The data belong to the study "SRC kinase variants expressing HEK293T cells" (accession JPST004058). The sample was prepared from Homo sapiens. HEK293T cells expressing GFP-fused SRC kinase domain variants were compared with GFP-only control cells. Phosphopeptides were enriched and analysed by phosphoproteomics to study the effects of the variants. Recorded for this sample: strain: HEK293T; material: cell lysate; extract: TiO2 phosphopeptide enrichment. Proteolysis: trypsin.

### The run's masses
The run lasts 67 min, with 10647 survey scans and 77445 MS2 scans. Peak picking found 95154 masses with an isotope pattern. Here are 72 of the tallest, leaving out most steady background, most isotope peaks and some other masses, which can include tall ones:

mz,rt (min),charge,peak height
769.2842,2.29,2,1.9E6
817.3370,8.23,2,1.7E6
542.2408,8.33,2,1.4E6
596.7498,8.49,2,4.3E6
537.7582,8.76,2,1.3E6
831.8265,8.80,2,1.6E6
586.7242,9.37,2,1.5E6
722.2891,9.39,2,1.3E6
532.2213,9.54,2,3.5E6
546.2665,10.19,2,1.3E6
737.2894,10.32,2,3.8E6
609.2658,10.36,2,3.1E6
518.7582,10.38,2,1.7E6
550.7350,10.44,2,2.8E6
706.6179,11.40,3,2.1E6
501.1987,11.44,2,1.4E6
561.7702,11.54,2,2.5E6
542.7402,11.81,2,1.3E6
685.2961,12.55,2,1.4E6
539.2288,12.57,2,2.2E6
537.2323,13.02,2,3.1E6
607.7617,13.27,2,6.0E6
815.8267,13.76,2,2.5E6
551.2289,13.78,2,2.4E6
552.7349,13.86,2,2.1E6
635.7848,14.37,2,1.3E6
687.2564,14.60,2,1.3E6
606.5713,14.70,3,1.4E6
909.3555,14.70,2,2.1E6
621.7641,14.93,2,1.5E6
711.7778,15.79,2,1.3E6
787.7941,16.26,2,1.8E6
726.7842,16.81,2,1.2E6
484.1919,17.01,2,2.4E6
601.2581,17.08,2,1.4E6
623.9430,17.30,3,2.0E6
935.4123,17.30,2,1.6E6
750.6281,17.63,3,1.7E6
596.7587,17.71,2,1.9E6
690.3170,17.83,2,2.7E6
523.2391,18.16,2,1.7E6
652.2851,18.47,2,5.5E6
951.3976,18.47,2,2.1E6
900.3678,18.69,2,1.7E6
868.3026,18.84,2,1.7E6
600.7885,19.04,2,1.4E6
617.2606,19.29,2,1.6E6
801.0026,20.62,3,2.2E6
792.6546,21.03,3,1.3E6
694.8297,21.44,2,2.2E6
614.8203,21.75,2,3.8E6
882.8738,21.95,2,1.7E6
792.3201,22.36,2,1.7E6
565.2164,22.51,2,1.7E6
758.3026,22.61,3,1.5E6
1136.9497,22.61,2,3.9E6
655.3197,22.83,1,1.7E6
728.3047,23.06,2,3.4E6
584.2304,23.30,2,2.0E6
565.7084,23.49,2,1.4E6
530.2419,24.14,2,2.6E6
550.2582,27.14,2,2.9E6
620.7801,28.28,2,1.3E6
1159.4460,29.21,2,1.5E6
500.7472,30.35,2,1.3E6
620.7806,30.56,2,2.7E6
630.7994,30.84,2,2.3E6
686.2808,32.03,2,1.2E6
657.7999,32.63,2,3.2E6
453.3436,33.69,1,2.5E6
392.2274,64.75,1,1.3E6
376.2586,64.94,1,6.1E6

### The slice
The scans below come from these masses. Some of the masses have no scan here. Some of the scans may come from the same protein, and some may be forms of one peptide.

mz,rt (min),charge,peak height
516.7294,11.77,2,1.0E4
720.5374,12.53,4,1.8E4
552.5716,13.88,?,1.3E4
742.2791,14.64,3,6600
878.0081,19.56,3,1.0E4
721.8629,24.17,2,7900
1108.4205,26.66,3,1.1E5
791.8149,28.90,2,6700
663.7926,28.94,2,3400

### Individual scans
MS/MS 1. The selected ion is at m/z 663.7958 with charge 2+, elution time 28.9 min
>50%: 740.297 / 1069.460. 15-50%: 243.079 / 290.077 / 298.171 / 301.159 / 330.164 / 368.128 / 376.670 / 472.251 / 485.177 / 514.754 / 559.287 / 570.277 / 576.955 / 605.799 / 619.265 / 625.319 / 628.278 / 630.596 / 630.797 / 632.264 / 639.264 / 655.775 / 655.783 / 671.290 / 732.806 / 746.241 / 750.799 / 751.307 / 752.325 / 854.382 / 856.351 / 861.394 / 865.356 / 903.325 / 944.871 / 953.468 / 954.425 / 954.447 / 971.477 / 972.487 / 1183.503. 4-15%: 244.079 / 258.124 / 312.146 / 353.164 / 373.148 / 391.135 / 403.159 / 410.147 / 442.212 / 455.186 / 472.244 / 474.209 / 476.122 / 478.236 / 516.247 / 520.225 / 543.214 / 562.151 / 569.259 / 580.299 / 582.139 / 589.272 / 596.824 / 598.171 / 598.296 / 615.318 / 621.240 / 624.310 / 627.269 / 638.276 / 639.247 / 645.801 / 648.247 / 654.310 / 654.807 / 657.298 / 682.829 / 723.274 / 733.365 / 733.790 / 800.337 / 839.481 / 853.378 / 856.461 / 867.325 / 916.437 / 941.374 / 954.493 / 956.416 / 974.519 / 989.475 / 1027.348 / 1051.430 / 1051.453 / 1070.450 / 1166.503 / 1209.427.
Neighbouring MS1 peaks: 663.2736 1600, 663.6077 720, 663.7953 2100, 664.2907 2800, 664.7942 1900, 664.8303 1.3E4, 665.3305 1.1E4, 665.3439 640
Ranked matches:
1. AWDTLTS[Phospho]PNNK	good
Source protein: Serine/threonine-protein kinase LATS2 (LATS2, Q9NRM7)
Interpreted peaks: [(472.251, "y(4)"), (639.247, "y(5)"), (740.297, "y(6)"), (853.378, "y(7)"), (954.425, "y(8)"), (1069.460, "y(9)"), (628.278, "y(10)++"), (258.124, "b(2)"), (373.148, "b(3)"), (621.240, "y(5)-H2O"), (723.274, "y(6)-NH3"), (856.461, "y(8)-H3PO4"), (971.477, "y(9)-H3PO4"), (1051.453, "y(9)-H2O"), (619.265, "y(10)-H2O++"), (330.164, "int(DTL)"), (403.159, "int(WDT)"), (516.247, "int(WDTL)")]

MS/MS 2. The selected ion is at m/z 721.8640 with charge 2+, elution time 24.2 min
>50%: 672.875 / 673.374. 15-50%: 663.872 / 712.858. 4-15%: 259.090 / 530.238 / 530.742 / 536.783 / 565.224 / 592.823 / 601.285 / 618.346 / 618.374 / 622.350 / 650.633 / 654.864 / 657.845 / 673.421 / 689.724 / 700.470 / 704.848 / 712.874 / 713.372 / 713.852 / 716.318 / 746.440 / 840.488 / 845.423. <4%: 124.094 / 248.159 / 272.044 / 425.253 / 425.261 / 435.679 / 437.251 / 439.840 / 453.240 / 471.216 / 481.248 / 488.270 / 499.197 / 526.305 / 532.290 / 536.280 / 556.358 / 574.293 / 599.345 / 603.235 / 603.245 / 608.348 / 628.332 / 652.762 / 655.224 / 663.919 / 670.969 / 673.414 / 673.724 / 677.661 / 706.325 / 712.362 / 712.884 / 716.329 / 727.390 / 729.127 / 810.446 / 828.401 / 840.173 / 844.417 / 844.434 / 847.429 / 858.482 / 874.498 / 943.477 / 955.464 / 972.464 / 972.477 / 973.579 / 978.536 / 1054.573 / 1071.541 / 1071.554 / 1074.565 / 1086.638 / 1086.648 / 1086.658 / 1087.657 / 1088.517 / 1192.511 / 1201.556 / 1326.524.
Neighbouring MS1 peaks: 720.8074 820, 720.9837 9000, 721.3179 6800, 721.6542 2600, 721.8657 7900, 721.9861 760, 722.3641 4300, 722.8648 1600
Ranked matches:
1. EELVQKLSS[Phospho]TTK	tentative
2. EELVQKLS[Phospho]STTK	speculative
3. EELVQKLSST[Phospho]TK	speculative
4. EELVQKLSSTT[Phospho]K	speculative
Source protein: RanBP2-like and GRIP domain-containing protein 4 (RGPD4, Q7Z3J3) (or a close relative)
Interpreted peaks for the first candidate: [(248.159, "y(2)"), (603.235, "y(5)"), (716.318, "y(6)"), (844.417, "y(7)"), (972.477, "y(8)"), (1071.541, "y(9)"), (536.280, "y(9)++"), (592.823, "y(10)++"), (259.090, "b(2)"), (727.390, "b(6)"), (840.488, "b(7)"), (618.346, "y(6)-H3PO4"), (746.440, "y(7)-H3PO4"), (874.498, "y(8)-H3PO4"), (955.464, "y(8)-NH3"), (973.579, "y(9)-H3PO4"), (1086.648, "y(10)-H3PO4"), (608.348, "y(11)-H3PO4++"), (453.240, "b(4)-H2O"), (672.875, "parent-H3PO4++"), (712.858, "parent-H2O++"), (673.374, "parent-H3PO4++ isotope"), (1087.657, "y(10)-H3PO4 isotope")]

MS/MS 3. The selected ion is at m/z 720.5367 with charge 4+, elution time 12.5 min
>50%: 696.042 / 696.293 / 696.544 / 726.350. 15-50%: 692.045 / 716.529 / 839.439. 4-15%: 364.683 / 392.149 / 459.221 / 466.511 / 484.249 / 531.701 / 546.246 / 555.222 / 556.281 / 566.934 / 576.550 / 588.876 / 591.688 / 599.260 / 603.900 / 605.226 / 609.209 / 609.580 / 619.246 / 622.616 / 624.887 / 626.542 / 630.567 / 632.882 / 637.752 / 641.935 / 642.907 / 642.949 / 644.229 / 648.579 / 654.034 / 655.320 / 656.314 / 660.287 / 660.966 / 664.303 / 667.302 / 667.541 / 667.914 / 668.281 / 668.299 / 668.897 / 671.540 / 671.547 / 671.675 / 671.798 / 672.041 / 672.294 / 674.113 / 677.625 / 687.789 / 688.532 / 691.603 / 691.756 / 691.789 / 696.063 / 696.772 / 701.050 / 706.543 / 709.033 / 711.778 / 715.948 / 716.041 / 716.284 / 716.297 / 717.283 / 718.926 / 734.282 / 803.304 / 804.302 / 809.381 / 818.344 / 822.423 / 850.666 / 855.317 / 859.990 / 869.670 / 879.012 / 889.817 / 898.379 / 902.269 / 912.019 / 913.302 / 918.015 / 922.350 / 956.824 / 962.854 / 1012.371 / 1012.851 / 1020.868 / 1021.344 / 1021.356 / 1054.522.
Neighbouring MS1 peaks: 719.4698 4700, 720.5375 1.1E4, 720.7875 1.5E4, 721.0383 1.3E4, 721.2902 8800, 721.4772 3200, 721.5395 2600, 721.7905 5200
Ranked matches:
1. KSDGAC[Carbamidomethyl]DS[Phospho]PSSDKENS[Phospho]SQIAQDHQK	speculative
2. KSDGAC[Carbamidomethyl]DS[Phospho]PSS[Phospho]DKENSSQIAQDHQK	speculative
3. KSDGAC[Carbamidomethyl]DS[Phospho]PS[Phospho]SDKENSSQIAQDHQK	speculative
Source protein: Tyrosine-protein kinase BAZ1B (BAZ1B, Q9UIG0), if the peptide is right
Interpreted peaks for the first candidate: [(655.320, "y(5)"), (726.350, "y(6)"), (839.439, "y(7)"), (484.249, "y(8)++"), (1054.522, "y(9)"), (668.281, "y(11)++"), (660.287, "y(17)+++"), (715.948, "y(18)+++"), (459.221, "b(5)"), (619.246, "b(6)"), (734.282, "b(7)"), (913.302, "b(16)++"), (609.209, "b(16)+++"), (956.824, "b(17)++"), (1020.868, "b(18)++"), (822.423, "y(7)-NH3"), (803.304, "b(8)-H3PO4"), (696.042, "parent-H3PO4++++"), (716.041, "parent-H2O++++"), (716.284, "parent-NH3++++"), (696.293, "parent-H3PO4++++ isotope"), (696.544, "parent-H3PO4++++ 2nd isotope"), (716.297, "parent-H2O++++ isotope"), (716.529, "parent-NH3++++ isotope")]

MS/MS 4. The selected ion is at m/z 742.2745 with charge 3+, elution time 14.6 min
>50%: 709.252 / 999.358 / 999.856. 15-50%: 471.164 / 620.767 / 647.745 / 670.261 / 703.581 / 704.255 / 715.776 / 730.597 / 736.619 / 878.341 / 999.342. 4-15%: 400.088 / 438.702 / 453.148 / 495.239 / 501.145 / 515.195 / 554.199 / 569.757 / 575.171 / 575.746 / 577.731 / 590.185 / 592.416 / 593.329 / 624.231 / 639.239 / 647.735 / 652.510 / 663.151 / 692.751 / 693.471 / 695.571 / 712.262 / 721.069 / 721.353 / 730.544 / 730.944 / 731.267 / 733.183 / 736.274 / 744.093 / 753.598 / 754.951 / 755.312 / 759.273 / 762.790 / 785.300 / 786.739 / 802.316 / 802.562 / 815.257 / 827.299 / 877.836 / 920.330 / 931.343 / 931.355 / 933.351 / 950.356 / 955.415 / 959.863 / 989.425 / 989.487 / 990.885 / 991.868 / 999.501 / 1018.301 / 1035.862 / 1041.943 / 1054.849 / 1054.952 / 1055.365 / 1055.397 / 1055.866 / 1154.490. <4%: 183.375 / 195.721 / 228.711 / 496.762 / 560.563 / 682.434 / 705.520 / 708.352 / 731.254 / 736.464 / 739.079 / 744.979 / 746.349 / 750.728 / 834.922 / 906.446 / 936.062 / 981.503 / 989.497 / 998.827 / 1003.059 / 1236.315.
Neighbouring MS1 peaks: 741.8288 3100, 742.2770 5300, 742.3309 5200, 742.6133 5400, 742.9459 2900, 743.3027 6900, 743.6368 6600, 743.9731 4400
Ranked matches:
1. VQY[Phospho]TETEPY[Phospho]HNY[Phospho]RER	fair
Source protein: Zinc finger CCCH domain-containing protein 18 (ZC3H18, Q86VM9), if the peptide is right
Interpreted peaks: [(647.745, "y(8)++"), (712.262, "y(9)++"), (762.790, "y(10)++"), (827.299, "y(11)++"), (877.836, "y(12)++"), (999.342, "y(13)++"), (709.252, "y(14)+++"), (471.164, "b(3)"), (802.316, "b(6)"), (931.343, "b(7)"), (639.239, "y(8)-NH3++"), (1054.849, "y(14)-NH3++"), (453.148, "b(3)-H2O"), (554.199, "b(4)-H2O"), (736.274, "parent-H2O+++")]

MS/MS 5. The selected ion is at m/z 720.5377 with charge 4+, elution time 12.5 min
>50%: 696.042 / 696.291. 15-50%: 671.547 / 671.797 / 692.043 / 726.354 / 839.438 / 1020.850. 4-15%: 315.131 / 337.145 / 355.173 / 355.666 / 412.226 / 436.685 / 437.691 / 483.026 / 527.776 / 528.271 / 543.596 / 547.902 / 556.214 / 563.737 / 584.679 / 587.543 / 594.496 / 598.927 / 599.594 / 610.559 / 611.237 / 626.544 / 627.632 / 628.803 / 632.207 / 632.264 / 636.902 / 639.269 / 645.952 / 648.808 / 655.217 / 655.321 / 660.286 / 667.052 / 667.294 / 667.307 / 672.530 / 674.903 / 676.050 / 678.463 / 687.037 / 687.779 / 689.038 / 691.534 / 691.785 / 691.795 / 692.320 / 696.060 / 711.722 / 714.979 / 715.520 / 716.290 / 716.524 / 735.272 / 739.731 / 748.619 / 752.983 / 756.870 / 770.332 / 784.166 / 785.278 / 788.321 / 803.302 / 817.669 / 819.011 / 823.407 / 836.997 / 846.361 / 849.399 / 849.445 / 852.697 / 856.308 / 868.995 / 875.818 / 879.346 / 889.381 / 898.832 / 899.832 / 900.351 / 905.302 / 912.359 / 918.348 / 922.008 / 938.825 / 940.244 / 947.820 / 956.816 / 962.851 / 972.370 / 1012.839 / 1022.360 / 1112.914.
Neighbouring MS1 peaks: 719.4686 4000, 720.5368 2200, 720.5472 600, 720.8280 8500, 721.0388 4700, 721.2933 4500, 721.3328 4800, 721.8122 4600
Ranked matches:
1. KSDGAC[Carbamidomethyl]DS[Phospho]PS[Phospho]SDKENSSQIAQDHQK	speculative
2. KSDGAC[Carbamidomethyl]DS[Phospho]PSS[Phospho]DKENSSQIAQDHQK	speculative
3. KSDGAC[Carbamidomethyl]DS[Phospho]PSSDKENS[Phospho]SQIAQDHQK	speculative
Source protein: Tyrosine-protein kinase BAZ1B (BAZ1B, Q9UIG0), if the peptide is right
Interpreted peaks for the first candidate: [(412.226, "y(3)"), (655.321, "y(5)"), (726.354, "y(6)"), (839.438, "y(7)"), (527.776, "y(9)++"), (756.870, "y(13)++"), (660.286, "y(17)+++"), (956.816, "b(17)++"), (1020.850, "b(18)++"), (1112.914, "b(20)++"), (868.995, "b(23)+++"), (355.173, "y(6)-NH3++"), (849.399, "y(15)-NH3++"), (803.302, "b(8)-H3PO4"), (900.351, "b(9)-H3PO4"), (739.731, "b(13)-NH3++"), (947.820, "b(17)-H2O++"), (696.042, "parent-H3PO4++++"), (716.290, "parent-NH3++++"), (315.131, "int(AQD)"), (696.291, "parent-H3PO4++++ isotope")]

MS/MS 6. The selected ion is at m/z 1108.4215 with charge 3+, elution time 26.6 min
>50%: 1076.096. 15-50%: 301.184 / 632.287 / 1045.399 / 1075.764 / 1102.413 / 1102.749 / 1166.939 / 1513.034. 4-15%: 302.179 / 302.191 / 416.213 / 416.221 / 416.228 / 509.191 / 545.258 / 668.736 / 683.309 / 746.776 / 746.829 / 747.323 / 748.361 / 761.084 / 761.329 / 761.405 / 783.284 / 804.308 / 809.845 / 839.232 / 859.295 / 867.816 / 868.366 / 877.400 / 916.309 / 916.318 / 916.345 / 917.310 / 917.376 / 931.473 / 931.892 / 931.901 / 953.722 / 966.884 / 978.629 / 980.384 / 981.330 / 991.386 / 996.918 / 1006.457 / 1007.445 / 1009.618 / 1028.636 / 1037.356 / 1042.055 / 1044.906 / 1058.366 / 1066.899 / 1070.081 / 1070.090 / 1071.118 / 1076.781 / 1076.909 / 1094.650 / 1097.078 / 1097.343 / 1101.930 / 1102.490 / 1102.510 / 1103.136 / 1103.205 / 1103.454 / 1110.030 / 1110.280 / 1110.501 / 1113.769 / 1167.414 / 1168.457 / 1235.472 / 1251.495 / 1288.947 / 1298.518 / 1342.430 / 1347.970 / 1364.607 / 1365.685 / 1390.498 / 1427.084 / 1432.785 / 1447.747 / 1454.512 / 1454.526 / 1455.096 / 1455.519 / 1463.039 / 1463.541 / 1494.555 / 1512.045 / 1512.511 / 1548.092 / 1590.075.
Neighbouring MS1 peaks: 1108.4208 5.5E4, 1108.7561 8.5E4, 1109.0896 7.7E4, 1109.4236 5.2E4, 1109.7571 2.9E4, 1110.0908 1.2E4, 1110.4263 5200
Ranked matches:
1. DLGHPVEEEDELES[Phospho]GDQEDEDDESEDPGK	firm
Source protein: General vesicular transport factor p115 (USO1, O60763)
Interpreted peaks: [(301.184, "y(3)"), (416.213, "y(4)"), (545.258, "y(5)"), (632.287, "y(6)"), (761.329, "y(7)"), (991.386, "y(9)"), (1235.472, "y(11)"), (746.776, "y(13)++"), (804.308, "y(14)++"), (916.309, "y(16)++"), (1037.356, "y(18)++"), (1548.092, "y(27)++"), (1070.081, "y(28)+++"), (748.361, "b(7)"), (877.400, "b(8)"), (1006.457, "b(9)"), (746.829, "b(13)++"), (916.345, "b(16)++"), (980.384, "b(17)++"), (1044.906, "b(18)++"), (1102.413, "b(19)++"), (1166.939, "b(20)++"), (1454.526, "b(25)++"), (1512.045, "b(26)++"), (1103.454, "b(10)-H2O"), (809.845, "b(15)-H3PO4++"), (1463.039, "b(26)-H3PO4++"), (1075.764, "parent-H3PO4+++"), (1102.749, "parent-NH3+++"), (1076.096, "parent-H3PO4+++ isotope"), (1463.541, "b(26)-H3PO4++ isotope")]

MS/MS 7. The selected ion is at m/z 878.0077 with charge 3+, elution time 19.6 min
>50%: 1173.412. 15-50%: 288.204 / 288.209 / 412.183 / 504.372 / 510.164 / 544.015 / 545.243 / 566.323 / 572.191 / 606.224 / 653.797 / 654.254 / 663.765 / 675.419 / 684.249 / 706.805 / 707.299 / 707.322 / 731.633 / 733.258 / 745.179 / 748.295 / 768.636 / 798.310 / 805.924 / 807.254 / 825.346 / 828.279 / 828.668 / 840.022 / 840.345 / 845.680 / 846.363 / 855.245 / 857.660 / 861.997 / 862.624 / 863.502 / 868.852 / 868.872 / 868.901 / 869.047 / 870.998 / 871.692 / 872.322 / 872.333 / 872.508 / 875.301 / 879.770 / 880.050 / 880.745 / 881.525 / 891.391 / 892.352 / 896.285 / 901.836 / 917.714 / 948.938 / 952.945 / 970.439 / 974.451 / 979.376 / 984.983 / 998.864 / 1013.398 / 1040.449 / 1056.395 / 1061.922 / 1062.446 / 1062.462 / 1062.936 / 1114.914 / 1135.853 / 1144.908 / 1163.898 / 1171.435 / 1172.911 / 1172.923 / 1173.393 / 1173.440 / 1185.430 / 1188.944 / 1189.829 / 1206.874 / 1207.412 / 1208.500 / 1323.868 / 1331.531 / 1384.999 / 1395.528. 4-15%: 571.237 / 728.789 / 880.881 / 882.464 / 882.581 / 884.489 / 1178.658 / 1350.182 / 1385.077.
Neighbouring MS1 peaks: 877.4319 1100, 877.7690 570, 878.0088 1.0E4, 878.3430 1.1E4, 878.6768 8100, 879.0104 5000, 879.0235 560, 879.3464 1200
Ranked matches:
1. GPTSS[Phospho]PC[Carbamidomethyl]EEEGDEGEEDRTSDLR	fair
2. GPTS[Phospho]SPC[Carbamidomethyl]EEEGDEGEEDRTSDLR	speculative
Source protein: Zinc finger CCCH domain-containing protein 18 (ZC3H18, Q86VM9)
Interpreted peaks for the first candidate: [(288.204, "y(2)"), (653.797, "y(11)++"), (868.872, "y(15)++"), (1013.398, "y(17)++"), (1061.922, "y(18)++"), (1188.944, "y(20)++"), (510.164, "b(5)"), (896.285, "b(8)"), (1172.911, "b(21)++"), (974.451, "y(8)-NH3"), (412.183, "b(5)-H3PO4"), (798.310, "b(8)-H3PO4"), (1056.395, "b(10)-H3PO4"), (1163.898, "b(21)-H2O++"), (872.333, "parent-NH3+++")]

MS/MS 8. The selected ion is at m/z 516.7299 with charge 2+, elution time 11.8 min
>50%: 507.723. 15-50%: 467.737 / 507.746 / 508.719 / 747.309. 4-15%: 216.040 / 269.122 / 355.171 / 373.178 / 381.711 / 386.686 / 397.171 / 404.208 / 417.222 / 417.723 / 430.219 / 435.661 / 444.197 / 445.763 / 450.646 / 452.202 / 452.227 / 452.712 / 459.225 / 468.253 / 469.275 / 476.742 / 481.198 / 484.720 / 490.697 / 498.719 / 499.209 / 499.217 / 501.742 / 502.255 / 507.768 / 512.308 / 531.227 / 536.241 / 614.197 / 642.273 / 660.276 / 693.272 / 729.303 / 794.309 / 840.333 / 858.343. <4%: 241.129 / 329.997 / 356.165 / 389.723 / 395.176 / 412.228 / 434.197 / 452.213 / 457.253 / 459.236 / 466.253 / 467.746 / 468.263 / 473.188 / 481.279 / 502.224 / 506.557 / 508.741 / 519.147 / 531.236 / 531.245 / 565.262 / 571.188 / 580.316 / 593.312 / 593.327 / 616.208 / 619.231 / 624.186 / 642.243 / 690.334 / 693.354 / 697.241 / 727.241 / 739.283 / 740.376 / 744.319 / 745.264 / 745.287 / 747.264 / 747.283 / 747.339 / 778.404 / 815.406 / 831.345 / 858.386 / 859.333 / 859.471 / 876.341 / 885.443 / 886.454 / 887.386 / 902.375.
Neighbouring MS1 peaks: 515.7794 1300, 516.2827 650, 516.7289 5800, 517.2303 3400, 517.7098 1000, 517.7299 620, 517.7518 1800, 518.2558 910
Ranked matches:
1. ERSEY[Phospho]LR	firm
Source protein: Coiled-coil domain-containing protein 9 (CCDC9, Q9Y3X0)
Interpreted peaks: [(531.236, "y(3)"), (660.276, "y(4)"), (747.309, "y(5)"), (452.213, "y(6)++"), (373.178, "b(3)"), (502.224, "b(4)"), (745.264, "b(5)"), (858.343, "b(6)"), (642.273, "y(4)-H2O"), (729.303, "y(5)-H2O"), (269.122, "b(2)-NH3"), (355.171, "b(3)-H2O"), (727.241, "b(5)-H2O"), (840.333, "b(6)-H2O"), (467.737, "parent-H3PO4++"), (507.723, "parent-H2O++")]

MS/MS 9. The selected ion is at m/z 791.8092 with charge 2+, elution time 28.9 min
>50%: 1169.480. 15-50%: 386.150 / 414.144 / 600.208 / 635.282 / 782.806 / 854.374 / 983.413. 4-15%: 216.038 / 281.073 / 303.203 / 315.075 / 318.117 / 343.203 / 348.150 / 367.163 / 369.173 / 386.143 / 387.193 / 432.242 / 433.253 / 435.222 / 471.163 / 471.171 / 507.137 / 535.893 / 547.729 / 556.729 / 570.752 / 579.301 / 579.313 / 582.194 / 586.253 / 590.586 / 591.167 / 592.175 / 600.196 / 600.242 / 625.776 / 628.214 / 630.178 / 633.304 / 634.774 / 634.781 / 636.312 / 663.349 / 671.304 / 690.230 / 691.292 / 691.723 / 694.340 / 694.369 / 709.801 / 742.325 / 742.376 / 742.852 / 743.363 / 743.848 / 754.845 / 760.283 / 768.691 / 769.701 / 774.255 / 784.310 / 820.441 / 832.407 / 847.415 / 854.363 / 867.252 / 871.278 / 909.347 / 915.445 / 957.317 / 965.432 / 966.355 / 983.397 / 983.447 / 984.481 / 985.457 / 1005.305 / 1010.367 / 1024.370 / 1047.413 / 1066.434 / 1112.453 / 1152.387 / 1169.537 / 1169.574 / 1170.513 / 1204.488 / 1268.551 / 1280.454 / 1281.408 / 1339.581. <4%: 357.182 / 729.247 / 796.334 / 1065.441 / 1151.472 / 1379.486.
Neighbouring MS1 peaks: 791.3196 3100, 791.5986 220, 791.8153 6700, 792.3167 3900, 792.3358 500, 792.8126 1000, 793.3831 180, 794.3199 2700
Ranked matches:
1. Y[Phospho]AVGEEC[Carbamidomethyl]DFEVGK	firm
Source protein: Tyrosine-protein kinase BAZ1B (BAZ1B, Q9UIG0)
Interpreted peaks: [(303.203, "y(3)"), (432.242, "y(4)"), (579.313, "y(5)"), (694.340, "y(6)"), (854.374, "y(7)"), (983.413, "y(8)"), (1112.453, "y(9)"), (556.729, "y(9)++"), (1169.480, "y(10)"), (1268.551, "y(11)"), (634.774, "y(11)++"), (1339.581, "y(12)"), (315.075, "b(2)"), (414.144, "b(3)"), (471.163, "b(4)"), (600.208, "b(5)"), (729.247, "b(6)"), (1379.486, "b(11)"), (547.729, "y(9)-H2O++"), (1151.472, "y(10)-H2O"), (625.776, "y(11)-H2O++"), (582.194, "b(5)-H2O"), (871.278, "b(7)-H2O"), (216.038, "a(1)"), (386.150, "a(3)"), (782.806, "parent-H2O++")]

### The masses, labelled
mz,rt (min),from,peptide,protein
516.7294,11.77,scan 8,ERSEY[Phospho]LR,CCDC9
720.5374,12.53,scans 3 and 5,KSDGAC[Carbamidomethyl]DS[Phospho]PS[Phospho]SDKENSSQIAQDHQK (only a guess),"BAZ1B, if the peptide is right"
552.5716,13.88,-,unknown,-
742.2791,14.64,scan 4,VQY[Phospho]TETEPY[Phospho]HNY[Phospho]RER (uncertain),"ZC3H18, if the peptide is right"
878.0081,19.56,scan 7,GPTSS[Phospho]PC[Carbamidomethyl]EEEGDEGEEDRTSDLR (site uncertain),ZC3H18
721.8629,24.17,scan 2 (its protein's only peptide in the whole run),EELVQKLSS[Phospho]TTK (site uncertain),RGPD4 (or a close relative) (rests on one peptide)
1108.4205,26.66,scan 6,DLGHPVEEEDELES[Phospho]GDQEDEDDESEDPGK,USO1
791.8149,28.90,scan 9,Y[Phospho]AVGEEC[Carbamidomethyl]DFEVGK,BAZ1B
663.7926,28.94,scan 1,AWDTLTS[Phospho]PNNK,LATS2